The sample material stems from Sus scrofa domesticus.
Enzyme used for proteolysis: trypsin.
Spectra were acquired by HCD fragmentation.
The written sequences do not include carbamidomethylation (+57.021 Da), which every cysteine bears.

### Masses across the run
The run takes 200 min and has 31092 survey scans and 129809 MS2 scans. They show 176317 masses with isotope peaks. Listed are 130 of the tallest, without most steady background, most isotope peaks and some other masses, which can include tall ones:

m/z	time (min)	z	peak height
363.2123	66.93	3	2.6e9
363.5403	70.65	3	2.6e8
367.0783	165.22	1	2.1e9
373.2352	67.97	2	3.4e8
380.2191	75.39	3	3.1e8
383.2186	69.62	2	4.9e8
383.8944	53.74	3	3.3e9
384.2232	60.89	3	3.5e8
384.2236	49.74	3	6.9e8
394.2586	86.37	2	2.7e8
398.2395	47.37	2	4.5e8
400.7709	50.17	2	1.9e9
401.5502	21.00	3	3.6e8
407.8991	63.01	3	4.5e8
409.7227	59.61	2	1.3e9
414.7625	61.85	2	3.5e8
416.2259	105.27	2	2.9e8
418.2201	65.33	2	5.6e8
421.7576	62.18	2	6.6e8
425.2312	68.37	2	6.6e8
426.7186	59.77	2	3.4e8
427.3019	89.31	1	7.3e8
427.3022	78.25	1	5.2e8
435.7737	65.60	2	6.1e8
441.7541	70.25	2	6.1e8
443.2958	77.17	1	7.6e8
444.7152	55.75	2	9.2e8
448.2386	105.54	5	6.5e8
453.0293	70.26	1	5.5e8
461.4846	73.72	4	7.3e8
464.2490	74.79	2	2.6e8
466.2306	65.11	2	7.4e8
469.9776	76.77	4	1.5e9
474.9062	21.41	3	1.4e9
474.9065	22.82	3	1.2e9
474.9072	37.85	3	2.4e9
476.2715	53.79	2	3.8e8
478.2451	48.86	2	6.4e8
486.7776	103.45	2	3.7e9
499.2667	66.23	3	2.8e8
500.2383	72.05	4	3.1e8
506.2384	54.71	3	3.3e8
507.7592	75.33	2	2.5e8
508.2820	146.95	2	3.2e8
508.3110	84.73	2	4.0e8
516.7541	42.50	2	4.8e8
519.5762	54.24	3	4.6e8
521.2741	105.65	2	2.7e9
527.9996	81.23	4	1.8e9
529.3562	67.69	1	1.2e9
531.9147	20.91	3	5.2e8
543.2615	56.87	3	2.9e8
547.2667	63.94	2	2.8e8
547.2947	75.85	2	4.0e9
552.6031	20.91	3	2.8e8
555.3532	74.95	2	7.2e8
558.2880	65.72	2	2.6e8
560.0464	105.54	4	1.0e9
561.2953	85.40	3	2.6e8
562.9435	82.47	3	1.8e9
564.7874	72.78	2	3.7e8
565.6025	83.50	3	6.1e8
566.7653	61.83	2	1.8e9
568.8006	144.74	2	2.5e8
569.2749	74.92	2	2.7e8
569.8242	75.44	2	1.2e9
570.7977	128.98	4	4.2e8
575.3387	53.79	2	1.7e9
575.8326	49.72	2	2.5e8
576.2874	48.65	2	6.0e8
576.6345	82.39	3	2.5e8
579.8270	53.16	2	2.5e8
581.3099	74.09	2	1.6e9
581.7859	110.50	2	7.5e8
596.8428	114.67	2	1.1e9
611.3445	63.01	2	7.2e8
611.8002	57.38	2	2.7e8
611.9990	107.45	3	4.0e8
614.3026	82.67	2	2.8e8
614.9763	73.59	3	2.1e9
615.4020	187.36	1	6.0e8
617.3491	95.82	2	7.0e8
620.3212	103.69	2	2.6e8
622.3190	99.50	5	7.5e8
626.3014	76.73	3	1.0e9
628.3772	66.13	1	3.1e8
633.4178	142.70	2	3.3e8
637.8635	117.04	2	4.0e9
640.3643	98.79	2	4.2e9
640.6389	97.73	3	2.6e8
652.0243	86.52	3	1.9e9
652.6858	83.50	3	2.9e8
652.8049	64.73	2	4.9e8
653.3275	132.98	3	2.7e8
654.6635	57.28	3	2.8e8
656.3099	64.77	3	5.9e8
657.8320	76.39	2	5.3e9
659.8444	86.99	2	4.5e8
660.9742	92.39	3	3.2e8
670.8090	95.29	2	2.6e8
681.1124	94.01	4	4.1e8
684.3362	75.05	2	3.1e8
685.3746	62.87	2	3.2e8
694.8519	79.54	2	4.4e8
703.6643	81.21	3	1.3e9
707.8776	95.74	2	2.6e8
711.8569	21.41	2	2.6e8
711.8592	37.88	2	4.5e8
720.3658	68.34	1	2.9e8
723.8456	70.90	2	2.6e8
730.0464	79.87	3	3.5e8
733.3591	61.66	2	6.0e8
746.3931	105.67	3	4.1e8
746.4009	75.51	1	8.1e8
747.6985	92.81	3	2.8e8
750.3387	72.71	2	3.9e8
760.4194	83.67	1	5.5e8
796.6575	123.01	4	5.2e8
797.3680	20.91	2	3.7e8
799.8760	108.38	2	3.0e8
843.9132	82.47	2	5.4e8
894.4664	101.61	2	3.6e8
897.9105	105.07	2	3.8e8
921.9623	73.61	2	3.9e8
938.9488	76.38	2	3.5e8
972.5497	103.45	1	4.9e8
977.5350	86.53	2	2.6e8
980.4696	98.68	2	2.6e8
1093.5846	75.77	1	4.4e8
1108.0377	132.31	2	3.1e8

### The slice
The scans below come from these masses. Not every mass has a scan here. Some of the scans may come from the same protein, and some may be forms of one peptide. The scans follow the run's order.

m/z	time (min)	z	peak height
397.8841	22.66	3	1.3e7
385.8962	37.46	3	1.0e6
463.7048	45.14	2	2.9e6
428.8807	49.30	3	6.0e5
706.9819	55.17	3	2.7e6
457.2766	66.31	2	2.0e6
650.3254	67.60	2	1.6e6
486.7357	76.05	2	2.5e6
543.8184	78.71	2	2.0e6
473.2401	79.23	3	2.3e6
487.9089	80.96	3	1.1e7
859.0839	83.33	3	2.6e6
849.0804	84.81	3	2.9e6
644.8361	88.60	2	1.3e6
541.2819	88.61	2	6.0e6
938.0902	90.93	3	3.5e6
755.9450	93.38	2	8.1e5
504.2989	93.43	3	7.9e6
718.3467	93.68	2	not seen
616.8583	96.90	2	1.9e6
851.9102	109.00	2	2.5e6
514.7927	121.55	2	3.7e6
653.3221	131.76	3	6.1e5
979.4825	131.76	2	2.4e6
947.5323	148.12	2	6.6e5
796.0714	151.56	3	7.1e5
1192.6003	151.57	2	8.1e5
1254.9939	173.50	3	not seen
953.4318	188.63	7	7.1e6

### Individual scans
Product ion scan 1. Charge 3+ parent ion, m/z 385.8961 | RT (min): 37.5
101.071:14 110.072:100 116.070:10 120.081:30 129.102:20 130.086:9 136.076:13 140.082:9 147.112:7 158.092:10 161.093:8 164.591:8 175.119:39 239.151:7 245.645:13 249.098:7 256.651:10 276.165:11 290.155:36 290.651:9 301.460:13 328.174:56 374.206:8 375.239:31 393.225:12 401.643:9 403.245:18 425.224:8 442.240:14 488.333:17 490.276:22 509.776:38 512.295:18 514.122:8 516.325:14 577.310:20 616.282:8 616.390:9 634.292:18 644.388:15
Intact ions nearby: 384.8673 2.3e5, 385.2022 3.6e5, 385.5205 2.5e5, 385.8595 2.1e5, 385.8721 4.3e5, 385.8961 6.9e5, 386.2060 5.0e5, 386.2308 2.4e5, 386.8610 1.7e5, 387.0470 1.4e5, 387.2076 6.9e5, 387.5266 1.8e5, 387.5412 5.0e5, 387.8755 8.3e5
Shortlist:
1. RVFLQHVTR - high, 99%
Source protein: Endoplasmic reticulum metallopeptidase 1 (ERMP1, A0A4X1W2V5)
Explained peaks:
175.119 → y1
276.165 → y2
375.239 → y3
512.295 → y4
256.651 → y4^2
403.245 → b3
516.325 → b4
644.388 → b5
158.092 → y1-17
442.240 → y7-17^2
239.151 → b2-17
120.081 → b2-17^2
488.333 → a4
616.390 → a5
101.071 → imm Q
110.072 → imm H

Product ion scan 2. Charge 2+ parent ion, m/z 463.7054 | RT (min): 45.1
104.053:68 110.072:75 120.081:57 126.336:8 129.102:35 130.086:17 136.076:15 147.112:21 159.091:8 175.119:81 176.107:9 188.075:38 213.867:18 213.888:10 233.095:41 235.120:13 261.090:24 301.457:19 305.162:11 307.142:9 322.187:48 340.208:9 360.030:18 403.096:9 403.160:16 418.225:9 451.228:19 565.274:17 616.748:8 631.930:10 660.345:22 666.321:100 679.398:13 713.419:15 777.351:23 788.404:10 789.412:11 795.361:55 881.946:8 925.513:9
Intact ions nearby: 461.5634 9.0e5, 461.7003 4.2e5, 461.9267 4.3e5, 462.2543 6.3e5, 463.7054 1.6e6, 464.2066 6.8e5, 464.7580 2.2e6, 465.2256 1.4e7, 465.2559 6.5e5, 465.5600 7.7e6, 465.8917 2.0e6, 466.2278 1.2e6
Shortlist:
1. METNEFR - high, 99%
Source protein: IKBKB interacting protein (IKBIP, A0A4X1SQH7)
Explained peaks:
175.119 → y1
322.187 → y2
451.228 → y3
565.274 → y4
666.321 → y5
795.361 → y6
261.090 → b2
305.162 → y2-17
777.351 → y6-18
233.095 → a2
104.053 → imm M
120.081 → imm F

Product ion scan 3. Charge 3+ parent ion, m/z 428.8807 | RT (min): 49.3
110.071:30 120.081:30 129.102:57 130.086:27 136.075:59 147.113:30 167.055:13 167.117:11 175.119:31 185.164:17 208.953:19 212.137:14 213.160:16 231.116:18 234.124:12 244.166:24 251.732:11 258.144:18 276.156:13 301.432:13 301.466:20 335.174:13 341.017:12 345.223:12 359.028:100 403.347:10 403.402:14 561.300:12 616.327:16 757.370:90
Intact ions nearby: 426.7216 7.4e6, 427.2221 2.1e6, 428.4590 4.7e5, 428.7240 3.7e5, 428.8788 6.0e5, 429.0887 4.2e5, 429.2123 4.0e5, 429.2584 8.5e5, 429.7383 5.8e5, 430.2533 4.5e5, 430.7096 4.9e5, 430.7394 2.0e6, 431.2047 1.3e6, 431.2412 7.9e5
Shortlist: no confident match

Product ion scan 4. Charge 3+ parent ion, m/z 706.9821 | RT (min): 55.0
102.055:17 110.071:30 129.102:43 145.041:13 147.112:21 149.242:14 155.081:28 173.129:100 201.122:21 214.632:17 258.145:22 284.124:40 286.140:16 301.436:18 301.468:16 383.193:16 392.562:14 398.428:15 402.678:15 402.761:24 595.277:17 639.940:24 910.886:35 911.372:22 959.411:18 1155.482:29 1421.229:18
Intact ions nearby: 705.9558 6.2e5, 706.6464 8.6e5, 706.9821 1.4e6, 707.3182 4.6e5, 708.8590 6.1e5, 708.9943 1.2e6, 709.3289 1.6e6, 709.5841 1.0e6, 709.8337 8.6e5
Shortlist:
1. SLPGEVEGGHSSEQETSMEK with an M+1 precursor - fairly high, 90%
Source protein: RCSD domain containing 1 (RCSD1, A0A8D1GXR9)
Explained peaks:
147.112 → y1
595.277 → y5
1155.482 → y10
910.886 → y17^2
959.411 → y18^2
639.940 → y18^3
201.122 → b2
129.102 → y1-18
258.145 → y2-18
173.129 → a2
155.081 → int(PG)
284.124 → int(PGE)
286.140 → int(GEV)
383.193 → int(PGEV)
102.055 → imm E
110.071 → imm H

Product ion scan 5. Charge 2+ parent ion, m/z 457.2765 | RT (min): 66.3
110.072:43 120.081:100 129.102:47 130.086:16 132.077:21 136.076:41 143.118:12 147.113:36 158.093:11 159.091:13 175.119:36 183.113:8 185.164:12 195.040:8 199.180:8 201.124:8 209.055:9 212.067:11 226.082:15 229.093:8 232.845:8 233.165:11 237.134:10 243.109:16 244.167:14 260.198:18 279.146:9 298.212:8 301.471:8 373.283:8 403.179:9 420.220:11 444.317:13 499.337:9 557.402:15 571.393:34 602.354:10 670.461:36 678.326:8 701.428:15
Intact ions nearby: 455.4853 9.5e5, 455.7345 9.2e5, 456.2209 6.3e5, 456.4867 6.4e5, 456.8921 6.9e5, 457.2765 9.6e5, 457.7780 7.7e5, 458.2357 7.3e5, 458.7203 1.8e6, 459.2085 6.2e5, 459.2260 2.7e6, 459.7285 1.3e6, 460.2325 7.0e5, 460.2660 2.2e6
Shortlist:
1. NNQLALIK - high, 99%
Source protein: Interleukin-33 (IL33, A0A8D1XME2)
Explained peaks:
147.113 → y1
260.198 → y2
373.283 → y3
444.317 → y4
557.402 → y5
229.093 → b2
129.102 → y1-18
130.086 → y1-17
212.067 → b2-17

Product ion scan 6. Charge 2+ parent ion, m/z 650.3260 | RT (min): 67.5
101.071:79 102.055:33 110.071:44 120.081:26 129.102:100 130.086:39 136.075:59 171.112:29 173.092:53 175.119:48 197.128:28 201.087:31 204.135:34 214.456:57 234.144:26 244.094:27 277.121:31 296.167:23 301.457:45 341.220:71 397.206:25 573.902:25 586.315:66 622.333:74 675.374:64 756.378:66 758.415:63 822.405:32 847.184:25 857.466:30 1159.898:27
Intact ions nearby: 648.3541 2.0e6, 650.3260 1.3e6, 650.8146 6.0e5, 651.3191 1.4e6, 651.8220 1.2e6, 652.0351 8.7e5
Shortlist: unidentified

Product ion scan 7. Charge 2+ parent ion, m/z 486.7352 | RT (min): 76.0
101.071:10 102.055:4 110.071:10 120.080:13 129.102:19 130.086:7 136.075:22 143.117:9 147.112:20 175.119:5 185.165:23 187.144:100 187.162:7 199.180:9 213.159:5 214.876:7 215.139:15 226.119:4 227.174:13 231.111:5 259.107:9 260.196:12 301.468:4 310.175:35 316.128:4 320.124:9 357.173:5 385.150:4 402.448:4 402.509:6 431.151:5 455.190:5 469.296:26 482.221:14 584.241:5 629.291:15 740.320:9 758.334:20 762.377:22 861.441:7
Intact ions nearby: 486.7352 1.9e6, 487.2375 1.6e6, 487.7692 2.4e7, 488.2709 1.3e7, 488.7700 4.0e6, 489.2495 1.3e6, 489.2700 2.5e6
Shortlist:
1. TLEFGDYK - high, 99%
Source protein: Cadherin-1 (CDH1, A0A8D0IE33)
Explained peaks:
147.112 → y1
310.175 → y2
482.221 → y4
629.291 → y5
758.334 → y6
215.139 → b2
129.102 → y1-18
130.086 → y1-17
740.320 → y6-18
187.144 → a2
320.124 → int(FGD)
102.055 → imm E
120.080 → imm F
136.075 → imm Y

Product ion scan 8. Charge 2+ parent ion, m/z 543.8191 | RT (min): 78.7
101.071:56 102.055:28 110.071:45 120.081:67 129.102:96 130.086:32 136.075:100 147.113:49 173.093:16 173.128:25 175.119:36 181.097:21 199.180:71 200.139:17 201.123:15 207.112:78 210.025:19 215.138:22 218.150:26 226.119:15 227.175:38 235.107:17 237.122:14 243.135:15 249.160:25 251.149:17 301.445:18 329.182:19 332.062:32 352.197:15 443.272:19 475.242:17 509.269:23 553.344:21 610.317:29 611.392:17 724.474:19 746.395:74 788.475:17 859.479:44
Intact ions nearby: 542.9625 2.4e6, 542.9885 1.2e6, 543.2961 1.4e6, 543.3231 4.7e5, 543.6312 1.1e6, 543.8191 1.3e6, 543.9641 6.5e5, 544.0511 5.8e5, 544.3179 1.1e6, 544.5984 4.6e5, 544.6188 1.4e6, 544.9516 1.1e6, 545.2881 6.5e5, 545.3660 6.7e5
Shortlist:
1. SFQILTHLK - high, 99%
Source protein: IKBKB interacting protein (IKBIP, A0A4X1SQH7)
Explained peaks:
147.113 → y1
611.392 → y5
724.474 → y6
235.107 → b2
129.102 → y1-18
130.086 → y1-17
207.112 → a2
352.197 → int(LTH)
101.071 → imm Q
110.071 → imm H
120.081 → imm F

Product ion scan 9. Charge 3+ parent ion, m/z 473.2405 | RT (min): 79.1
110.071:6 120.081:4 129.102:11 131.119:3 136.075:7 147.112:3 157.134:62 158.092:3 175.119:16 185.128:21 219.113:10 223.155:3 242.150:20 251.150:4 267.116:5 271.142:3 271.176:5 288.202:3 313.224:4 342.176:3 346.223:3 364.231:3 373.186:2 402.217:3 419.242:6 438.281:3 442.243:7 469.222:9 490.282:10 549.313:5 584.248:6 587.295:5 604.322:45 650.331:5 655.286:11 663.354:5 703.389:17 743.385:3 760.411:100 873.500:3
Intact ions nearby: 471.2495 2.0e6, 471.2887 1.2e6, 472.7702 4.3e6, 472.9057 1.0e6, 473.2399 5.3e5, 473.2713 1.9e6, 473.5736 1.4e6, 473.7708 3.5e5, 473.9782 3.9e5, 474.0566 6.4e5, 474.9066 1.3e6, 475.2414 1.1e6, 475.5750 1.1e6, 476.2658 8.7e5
Shortlist:
1. HILGQNVADYMR with an M+1 precursor - high, 99%
Source protein: Large ribosomal subunit protein uL18 (A0A8D0TQL2)
Explained peaks:
175.119 → y1
469.222 → y3
584.248 → y4
655.286 → y5
251.150 → b2
364.231 → b3
549.313 → b5
663.354 → b6
158.092 → y1-17
346.223 → b3-18
223.155 → a2
110.071 → imm H
136.075 → imm Y

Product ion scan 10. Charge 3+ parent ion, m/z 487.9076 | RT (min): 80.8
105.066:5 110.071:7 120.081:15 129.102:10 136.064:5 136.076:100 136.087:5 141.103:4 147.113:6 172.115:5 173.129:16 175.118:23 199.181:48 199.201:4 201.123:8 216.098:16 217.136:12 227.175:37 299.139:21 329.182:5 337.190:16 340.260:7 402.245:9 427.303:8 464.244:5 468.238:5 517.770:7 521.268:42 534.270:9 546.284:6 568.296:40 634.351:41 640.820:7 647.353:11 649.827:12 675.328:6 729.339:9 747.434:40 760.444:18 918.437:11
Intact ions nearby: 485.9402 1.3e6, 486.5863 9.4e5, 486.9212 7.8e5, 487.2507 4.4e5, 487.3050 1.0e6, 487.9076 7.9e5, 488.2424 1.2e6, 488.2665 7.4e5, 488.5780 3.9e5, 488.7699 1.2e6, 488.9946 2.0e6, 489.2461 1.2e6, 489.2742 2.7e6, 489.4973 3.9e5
Shortlist:
1. YYTVFDRDLNR - high, 99%
Source protein: Cathepsin D (A0A480M5F4)
Explained peaks:
175.118 → y1
402.245 → y3
337.190 → y5^2
468.238 → y7^2
517.770 → y8^2
568.296 → y9^2
649.827 → y10^2
918.437 → y7-17
640.820 → y10-18^2
299.139 → a2
173.129 → int(TV-28)
201.123 → int(TV)
120.081 → imm F
136.076 → imm Y

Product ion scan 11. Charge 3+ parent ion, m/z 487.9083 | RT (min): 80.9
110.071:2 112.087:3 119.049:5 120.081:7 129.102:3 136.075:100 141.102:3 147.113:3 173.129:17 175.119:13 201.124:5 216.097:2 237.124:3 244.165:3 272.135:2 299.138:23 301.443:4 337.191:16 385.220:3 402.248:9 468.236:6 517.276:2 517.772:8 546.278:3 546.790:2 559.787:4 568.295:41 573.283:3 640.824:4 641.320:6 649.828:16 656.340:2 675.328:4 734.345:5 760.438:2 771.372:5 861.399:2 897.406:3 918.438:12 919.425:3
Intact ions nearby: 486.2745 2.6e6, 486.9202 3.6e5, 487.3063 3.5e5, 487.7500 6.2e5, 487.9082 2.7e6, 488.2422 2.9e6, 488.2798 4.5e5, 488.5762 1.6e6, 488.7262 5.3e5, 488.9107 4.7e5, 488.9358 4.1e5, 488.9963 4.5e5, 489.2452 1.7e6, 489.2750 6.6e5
Same precursor as scan 10 and at about the same time. The peaks in common include that scan's y1, y3, y5^2, y7^2, y8^2, y9^2 and y10^2.
Shortlist:
1. YYTVFDRDLNR - high, 99%
Source protein: Cathepsin D (A0A480M5F4)
Explained peaks:
175.119 → y1
402.248 → y3
517.276 → y4
337.191 → y5^2
468.236 → y7^2
517.772 → y8^2
568.295 → y9^2
649.828 → y10^2
272.135 → y2-17
385.220 → y3-17
656.340 → y5-17
771.372 → y6-17
918.438 → y7-17
559.787 → y9-17^2
640.824 → y10-18^2
641.320 → y10-17^2
299.138 → a2
173.129 → int(TV-28)
201.124 → int(TV)
112.087 → imm R-17
120.081 → imm F
136.075 → imm Y

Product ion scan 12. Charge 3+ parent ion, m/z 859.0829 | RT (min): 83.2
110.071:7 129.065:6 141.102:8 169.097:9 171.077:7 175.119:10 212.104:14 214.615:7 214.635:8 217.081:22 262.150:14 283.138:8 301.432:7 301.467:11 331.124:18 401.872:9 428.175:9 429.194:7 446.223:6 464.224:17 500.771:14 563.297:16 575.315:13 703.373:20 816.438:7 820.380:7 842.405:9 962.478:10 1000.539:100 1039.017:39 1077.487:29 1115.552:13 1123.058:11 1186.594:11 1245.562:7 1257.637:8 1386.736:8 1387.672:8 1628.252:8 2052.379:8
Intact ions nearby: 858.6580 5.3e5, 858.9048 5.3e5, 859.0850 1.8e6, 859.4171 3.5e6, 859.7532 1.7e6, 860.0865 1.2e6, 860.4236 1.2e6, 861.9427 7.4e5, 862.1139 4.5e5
Shortlist:
1. TDNPAPATGHVQEAADPSLQALESR - high, 99%
Source protein: Aminoacyl tRNA synthase complex-interacting multifunctional protein 2 (AIMP2, A0A8D0X0B6)
Explained peaks:
175.119 → y1
262.150 → y2
575.315 → y5
703.373 → y6
1000.539 → y9
500.771 → y9^2
1115.552 → y10
1186.594 → y11
1257.637 → y12
1039.017 → y20^2
1123.058 → y22^2
217.081 → b2
331.124 → b3
428.175 → b4
141.102 → int(PA-28)
169.097 → int(PA)
212.104 → int(NP)
283.138 → int(NPA)
464.224 → int(PATGH)
110.071 → imm H

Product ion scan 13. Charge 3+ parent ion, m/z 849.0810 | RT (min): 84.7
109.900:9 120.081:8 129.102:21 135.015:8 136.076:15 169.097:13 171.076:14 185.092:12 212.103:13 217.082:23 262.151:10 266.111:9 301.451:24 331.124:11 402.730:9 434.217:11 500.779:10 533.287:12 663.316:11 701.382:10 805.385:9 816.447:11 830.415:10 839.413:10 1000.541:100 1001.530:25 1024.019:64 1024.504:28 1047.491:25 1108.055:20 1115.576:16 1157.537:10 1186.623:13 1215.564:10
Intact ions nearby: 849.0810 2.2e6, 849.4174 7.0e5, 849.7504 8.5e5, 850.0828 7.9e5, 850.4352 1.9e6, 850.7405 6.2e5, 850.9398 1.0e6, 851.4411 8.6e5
Shortlist:
1. TDNPAPAAGHVQEAADPSLQALESR - fairly high, 90%
Source protein: a variant or close relative of Aminoacyl tRNA synthase complex-interacting multifunctional protein 2 (AIMP2, A0A8D0X0B6)
Explained peaks:
262.151 → y2
816.447 → y7
1000.541 → y9
500.779 → y9^2
1115.576 → y10
1186.623 → y11
1024.019 → y20^2
1108.055 → y22^2
217.082 → b2
331.124 → b3
169.097 → int(PA)
185.092 → int(PS)
212.103 → int(NP)
434.217 → int(PAAGH)
533.287 → int(PAAGHV)

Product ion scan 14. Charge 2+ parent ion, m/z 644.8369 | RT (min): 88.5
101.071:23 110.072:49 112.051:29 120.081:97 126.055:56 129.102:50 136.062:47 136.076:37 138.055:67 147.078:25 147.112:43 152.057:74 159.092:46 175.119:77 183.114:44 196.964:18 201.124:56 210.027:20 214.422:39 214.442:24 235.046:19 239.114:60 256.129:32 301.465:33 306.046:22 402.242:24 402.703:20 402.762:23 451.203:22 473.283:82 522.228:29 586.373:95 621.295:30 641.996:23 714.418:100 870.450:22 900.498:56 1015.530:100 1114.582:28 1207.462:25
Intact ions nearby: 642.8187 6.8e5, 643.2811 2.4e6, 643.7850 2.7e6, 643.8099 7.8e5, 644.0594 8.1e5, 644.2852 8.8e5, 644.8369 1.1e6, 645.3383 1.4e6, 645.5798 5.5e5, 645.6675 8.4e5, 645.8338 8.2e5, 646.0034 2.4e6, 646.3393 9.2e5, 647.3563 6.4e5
Shortlist:
1. SSVDWQIAQVR - high, 99%
Source protein: Argininosuccinate lyase (A0A8D1NJT9)
Explained peaks:
175.119 → y1
402.242 → y3
473.283 → y4
586.373 → y5
714.418 → y6
900.498 → y7
1015.530 → y8
1114.582 → y9
256.129 → b3-18
147.078 → a2
101.071 → imm Q
159.092 → imm W

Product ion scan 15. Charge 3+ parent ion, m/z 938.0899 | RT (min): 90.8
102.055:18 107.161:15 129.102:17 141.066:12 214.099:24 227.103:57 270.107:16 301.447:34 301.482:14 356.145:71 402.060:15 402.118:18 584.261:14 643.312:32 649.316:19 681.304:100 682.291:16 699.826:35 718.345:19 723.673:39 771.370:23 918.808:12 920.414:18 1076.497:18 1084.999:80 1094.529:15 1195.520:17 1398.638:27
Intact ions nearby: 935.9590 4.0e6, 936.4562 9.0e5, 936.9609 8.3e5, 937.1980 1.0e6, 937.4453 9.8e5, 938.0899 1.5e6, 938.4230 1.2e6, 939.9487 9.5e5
Shortlist:
1. ASEPEEPPVSFDQPPEGSHLPCYNK with an M+1 precursor - low, 60%
Source protein: RCSD domain containing 1 (RCSD1, A0A8D1GXR9), if the peptide is right
Explained peaks:
584.261 → y4
681.304 → y5
1398.638 → y12
699.826 → y12^2
1084.999 → y19^2
129.102 → y1-18
1076.497 → y19-17^2
141.066 → b2-18
270.107 → b3-18
356.145 → int(EPE)
643.312 → int(PPVSFD)
649.316 → int(PEEPPV)
102.055 → imm E

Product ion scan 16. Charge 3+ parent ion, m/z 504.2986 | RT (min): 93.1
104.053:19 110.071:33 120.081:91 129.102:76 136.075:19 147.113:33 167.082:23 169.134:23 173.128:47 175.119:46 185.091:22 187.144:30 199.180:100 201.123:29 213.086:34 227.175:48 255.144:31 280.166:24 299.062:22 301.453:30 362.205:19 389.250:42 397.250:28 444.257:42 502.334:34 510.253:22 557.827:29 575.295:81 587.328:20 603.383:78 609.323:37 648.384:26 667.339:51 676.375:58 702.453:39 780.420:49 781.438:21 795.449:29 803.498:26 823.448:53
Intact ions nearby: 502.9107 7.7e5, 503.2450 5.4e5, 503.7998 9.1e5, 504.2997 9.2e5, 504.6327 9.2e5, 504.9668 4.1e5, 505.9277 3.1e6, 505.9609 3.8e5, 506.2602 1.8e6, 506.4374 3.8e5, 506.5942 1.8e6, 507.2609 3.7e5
Shortlist:
1. VPSLPDVTVTLGGKK - high, 99%
Source protein: Cathepsin D (A0A480M5F4)
Explained peaks:
147.113 → y1
389.250 → y4
502.334 → y5
603.383 → y6
702.453 → y7
803.498 → y8
557.827 → y11^2
609.323 → b6
129.102 → y1-18
169.134 → a2
510.253 → int(PSLPD)

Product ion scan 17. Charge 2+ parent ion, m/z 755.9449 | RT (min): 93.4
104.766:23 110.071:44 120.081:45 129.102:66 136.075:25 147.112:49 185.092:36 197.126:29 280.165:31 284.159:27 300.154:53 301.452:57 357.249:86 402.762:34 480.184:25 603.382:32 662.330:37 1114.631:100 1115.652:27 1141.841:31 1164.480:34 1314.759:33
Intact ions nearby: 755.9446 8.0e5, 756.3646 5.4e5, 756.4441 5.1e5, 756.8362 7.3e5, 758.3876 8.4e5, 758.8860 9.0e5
Shortlist:
1. VPSLPDVTVTLGGKK - fairly high, 90%
Source protein: Cathepsin D (A0A480M5F4)
Explained peaks:
147.112 → y1
603.382 → y6
1114.631 → y11
1314.759 → y13
197.126 → b2
284.159 → b3
129.102 → y1-18

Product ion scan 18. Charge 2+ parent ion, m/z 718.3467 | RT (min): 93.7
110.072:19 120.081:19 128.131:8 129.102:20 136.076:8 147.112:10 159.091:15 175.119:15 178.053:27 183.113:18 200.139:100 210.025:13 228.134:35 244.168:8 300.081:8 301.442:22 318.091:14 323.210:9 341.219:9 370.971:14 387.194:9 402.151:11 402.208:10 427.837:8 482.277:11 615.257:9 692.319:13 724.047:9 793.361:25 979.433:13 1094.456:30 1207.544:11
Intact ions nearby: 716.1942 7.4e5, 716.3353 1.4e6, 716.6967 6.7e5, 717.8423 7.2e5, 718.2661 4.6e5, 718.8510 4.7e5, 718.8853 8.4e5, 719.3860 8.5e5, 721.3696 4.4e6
Shortlist:
1. NILDWTSSNQEK with an M+1 precursor - high, 99%
Source protein: Alpha-galactosidase (GLA, A0A8D0TXA7)
Explained peaks:
147.112 → y1
692.319 → y6
793.361 → y7
979.433 → y8
1094.456 → y9
1207.544 → y10
228.134 → b2
341.219 → b3
129.102 → y1-18
387.194 → y3-17
323.210 → b3-18
200.139 → a2
159.091 → imm W

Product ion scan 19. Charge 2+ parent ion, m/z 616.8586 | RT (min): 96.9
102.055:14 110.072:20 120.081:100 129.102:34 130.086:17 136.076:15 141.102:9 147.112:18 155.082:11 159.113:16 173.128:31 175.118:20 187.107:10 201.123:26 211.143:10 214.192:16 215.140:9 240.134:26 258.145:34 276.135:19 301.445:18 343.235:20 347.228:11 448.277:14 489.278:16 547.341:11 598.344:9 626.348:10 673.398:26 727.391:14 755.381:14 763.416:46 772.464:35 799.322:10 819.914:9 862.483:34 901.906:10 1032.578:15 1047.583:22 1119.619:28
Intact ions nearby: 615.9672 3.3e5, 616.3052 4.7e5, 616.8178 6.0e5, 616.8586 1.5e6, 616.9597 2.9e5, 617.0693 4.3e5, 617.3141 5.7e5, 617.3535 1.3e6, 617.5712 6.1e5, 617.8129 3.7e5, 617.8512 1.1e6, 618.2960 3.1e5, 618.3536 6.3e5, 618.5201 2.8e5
Shortlist:
1. ISGLVTDVTSLK - high, 99%
Source protein: IKBKB interacting protein (IKBIP, A0A4X1SQH7)
Explained peaks:
147.112 → y1
347.228 → y3
448.277 → y4
547.341 → y5
763.416 → y7
862.483 → y8
1032.578 → y10
1119.619 → y11
201.123 → b2
258.145 → b3
129.102 → y1-18
130.086 → y1-17
240.134 → b3-18
173.128 → a2

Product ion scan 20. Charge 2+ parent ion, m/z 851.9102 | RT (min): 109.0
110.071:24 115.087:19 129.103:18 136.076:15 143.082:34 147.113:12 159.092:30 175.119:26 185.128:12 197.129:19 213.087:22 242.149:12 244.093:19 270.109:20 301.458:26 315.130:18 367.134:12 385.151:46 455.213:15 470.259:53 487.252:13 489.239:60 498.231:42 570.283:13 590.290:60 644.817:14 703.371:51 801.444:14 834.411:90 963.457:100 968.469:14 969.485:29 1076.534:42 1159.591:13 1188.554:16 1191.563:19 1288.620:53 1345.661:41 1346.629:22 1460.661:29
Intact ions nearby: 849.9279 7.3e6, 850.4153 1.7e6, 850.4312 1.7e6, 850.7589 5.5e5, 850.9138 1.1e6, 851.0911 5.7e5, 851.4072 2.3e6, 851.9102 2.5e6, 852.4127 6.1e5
Shortlist:
1. AAVDGPDLEMLTGQER with an M+1 precursor - high, 99%
Source protein: peptidylprolyl isomerase (A0A4X1U434)
Explained peaks:
175.119 → y1
489.239 → y4
590.290 → y5
703.371 → y6
834.411 → y7
963.457 → y8
1076.534 → y9
1191.563 → y10
1288.620 → y11
644.817 → y11^2
1345.661 → y12
1460.661 → y13
143.082 → b2
242.149 → b3
115.087 → a2
213.087 → int(PD)
270.109 → int(DGP)
315.130 → int(GQE)
455.213 → int(PDLE)

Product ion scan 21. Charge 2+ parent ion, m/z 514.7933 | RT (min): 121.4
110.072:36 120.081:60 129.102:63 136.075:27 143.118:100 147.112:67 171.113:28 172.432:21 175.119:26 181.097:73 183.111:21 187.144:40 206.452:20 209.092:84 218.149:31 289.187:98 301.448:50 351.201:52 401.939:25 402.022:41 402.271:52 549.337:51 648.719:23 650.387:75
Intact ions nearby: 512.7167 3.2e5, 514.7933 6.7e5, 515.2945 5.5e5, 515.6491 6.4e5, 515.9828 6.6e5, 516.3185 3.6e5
Shortlist:
1. (pyro)-QPGLTFIAAK - high, 99%
Source protein: Cathepsin D (A0A480M5F4)
Explained peaks:
147.112 → y1
218.149 → y2
289.187 → y3
402.271 → y4
549.337 → y5
650.387 → y6
209.092 → b2
129.102 → y1-18
181.097 → a2
143.118 → int(GL-28)
171.113 → int(GL)
120.081 → imm F

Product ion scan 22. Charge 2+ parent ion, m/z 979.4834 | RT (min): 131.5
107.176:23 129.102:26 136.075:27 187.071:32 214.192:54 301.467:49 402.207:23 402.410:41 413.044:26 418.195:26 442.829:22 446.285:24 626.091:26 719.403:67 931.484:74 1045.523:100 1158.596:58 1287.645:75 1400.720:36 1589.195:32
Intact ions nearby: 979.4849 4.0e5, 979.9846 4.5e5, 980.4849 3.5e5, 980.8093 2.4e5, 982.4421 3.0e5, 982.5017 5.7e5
Shortlist:
1. DAANWLEINPDTGAITTR - fairly high, 90%
Source protein: Cadherin-1 (CDH1, A0A8D0IE33)
Explained peaks:
719.403 → y7
931.484 → y9
1045.523 → y10
1158.596 → y11
1287.645 → y12
1400.720 → y13
187.071 → b2

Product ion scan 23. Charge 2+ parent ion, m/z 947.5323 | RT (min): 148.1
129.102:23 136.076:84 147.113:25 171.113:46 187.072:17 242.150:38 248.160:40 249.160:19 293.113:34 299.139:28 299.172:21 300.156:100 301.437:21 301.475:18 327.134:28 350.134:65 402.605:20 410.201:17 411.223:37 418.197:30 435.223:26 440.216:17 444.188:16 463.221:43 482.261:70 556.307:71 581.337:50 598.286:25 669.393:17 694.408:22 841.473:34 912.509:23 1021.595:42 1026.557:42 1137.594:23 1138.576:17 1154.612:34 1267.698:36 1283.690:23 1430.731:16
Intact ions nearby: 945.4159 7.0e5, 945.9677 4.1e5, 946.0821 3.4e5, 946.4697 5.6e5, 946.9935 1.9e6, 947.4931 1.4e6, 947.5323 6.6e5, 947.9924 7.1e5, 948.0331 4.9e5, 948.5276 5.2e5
Shortlist:
1. LQANLAFDPAALLPGASPK - medium, 80%
Source protein: RCSD domain containing 1 (RCSD1, A0A8D1GXR9), if the peptide is right
Explained peaks:
147.113 → y1
556.307 → y6
669.393 → y7
1021.595 → y11
1283.690 → y13
242.150 → b2
129.102 → y1-18
410.201 → b4-17
Apparently also in the isolation window: LGEYYLQNAFLVAYTK/2 at m/z 946.99, with b2 171.113, y2 248.160, b3 300.156, y3 411.223, y4 482.261, y6 694.408, y9 1026.557, y10 1154.612, y11 1267.698

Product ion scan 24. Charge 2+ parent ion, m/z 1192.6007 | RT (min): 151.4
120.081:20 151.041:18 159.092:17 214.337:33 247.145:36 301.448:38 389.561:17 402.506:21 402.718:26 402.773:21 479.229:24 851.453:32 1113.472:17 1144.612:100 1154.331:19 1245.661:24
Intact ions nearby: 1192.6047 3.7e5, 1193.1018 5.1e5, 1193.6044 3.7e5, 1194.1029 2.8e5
Shortlist:
1. VFYSITGQGADTPPVGVFMIER - low, 60%
Source protein: Cadherin-1 (CDH1, A0A8D0IE33), if the peptide is right
Explained peaks:
851.453 → y7
1144.612 → y10
1245.661 → y11
247.145 → b2
479.229 → b4-18
120.081 → imm F

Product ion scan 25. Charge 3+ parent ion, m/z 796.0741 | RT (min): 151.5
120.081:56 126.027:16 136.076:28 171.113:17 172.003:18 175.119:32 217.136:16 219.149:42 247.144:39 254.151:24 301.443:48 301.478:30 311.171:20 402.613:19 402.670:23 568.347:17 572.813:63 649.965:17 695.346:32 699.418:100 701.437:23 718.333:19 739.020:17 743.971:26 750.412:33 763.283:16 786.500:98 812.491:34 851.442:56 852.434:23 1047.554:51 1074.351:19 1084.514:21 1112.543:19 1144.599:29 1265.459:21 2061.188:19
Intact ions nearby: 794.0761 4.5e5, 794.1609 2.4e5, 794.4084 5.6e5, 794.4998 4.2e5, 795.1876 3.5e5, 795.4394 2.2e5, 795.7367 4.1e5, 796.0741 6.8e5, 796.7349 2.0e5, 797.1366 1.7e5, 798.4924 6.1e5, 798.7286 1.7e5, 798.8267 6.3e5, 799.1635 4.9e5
Shortlist:
1. VFYSITGQGADTPPVGVFMIER with an M+2 precursor - fairly high, 90%
Source protein: Cadherin-1 (CDH1, A0A8D0IE33)
Explained peaks:
175.119 → y1
695.346 → y5
851.442 → y7
1047.554 → y9
1144.599 → y10
572.813 → y10^2
247.144 → b2
219.149 → a2
254.151 → int(PVG)
120.081 → imm F
136.076 → imm Y

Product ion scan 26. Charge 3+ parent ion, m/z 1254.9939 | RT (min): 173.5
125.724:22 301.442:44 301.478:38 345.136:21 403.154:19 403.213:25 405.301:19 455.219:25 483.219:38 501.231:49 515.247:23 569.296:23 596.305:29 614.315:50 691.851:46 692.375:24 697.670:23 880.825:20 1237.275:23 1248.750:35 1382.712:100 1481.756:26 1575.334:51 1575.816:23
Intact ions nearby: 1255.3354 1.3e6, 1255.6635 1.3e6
Shortlist:
1. VGSAADIPINISETDLSLLTATVVPPSGREEPCLLK - very low, 30%
2. SPWLVGNELTVADVVLWSALRQTGACGAAVPASVHK with an M+3 precursor - very low, 10%
Source protein: Filamin A, alpha (FLNA, A0A0B8RSX6), if the peptide is right
Explained peaks (first sequence):
1382.712 → y12
691.851 → y12^2
1481.756 → y13
1575.334 → y29^2
501.231 → b6
614.315 → b7
483.219 → b6-18
596.305 → b7-18

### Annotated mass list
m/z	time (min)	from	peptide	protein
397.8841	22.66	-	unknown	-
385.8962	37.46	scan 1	RVFLQHVTR	ERMP1
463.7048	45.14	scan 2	METNEFR	IKBIP
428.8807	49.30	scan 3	unknown	-
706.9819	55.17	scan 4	SLPGEVEGGHSSEQETSMEK with an M+1 precursor	RCSD1
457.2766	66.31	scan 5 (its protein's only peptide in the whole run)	NNQLALIK	IL33 (rests on one peptide)
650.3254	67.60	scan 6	unknown	-
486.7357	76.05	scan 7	TLEFGDYK	CDH1
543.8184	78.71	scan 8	SFQILTHLK	IKBIP
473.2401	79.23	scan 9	HILGQNVADYMR with an M+1 precursor	Large ribosomal subunit protein uL18 (A0A8D0TQL2)
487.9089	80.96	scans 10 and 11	YYTVFDRDLNR	Cathepsin D (A0A480M5F4)
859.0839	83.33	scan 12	TDNPAPATGHVQEAADPSLQALESR	AIMP2
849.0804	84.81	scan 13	TDNPAPAAGHVQEAADPSLQALESR	a variant or close relative of AIMP2
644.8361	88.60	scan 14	SSVDWQIAQVR	Argininosuccinate lyase (A0A8D1NJT9)
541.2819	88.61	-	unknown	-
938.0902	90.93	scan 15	ASEPEEPPVSFDQPPEGSHLPCYNK with an M+1 precursor (uncertain)	RCSD1, if the peptide is right
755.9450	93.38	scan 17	VPSLPDVTVTLGGKK	Cathepsin D (A0A480M5F4)
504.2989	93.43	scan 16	VPSLPDVTVTLGGKK	Cathepsin D (A0A480M5F4)
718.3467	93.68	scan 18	NILDWTSSNQEK with an M+1 precursor	GLA
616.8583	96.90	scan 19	ISGLVTDVTSLK	IKBIP
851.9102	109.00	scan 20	AAVDGPDLEMLTGQER with an M+1 precursor	peptidylprolyl isomerase (A0A4X1U434)
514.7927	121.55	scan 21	(pyro)-QPGLTFIAAK	Cathepsin D (A0A480M5F4)
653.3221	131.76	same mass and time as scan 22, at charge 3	DAANWLEINPDTGAITTR	CDH1
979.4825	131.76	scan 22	DAANWLEINPDTGAITTR	CDH1
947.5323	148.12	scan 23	LQANLAFDPAALLPGASPK (uncertain)	RCSD1, if the peptide is right
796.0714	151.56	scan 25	VFYSITGQGADTPPVGVFMIER with an M+2 precursor	CDH1
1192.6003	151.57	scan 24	VFYSITGQGADTPPVGVFMIER (uncertain)	CDH1, if the peptide is right
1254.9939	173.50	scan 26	VGSAADIPINISETDLSLLTATVVPPSGREEPCLLK (only a guess)	FLNA, if the peptide is right
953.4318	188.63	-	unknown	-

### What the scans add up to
- Scans 2, 8 and 19: 3 peptides of IKBKB interacting protein (IKBIP, A0A4X1SQH7). These scans cover residues 80-86, 111-119 and 181-192 of its 349 residues.
- Scans 7, 22 and 25: 3 peptides of Cadherin-1 (CDH1, A0A8D0IE33). These scans cover residues 230-251, 570-587 and 699-706 of its 925 residues. Scan 24 may belong here too.
- Scans 10, 11, 16, 17 and 21: 3 peptides of Cathepsin D (A0A480M5F4). These scans cover residues 245-254, 392-406 and 453-463 of its 472 residues.
- Scans 12 and 13: 2 peptides of Aminoacyl tRNA synthase complex-interacting multifunctional protein 2 (AIMP2, A0A8D0X0B6) or of its close relatives.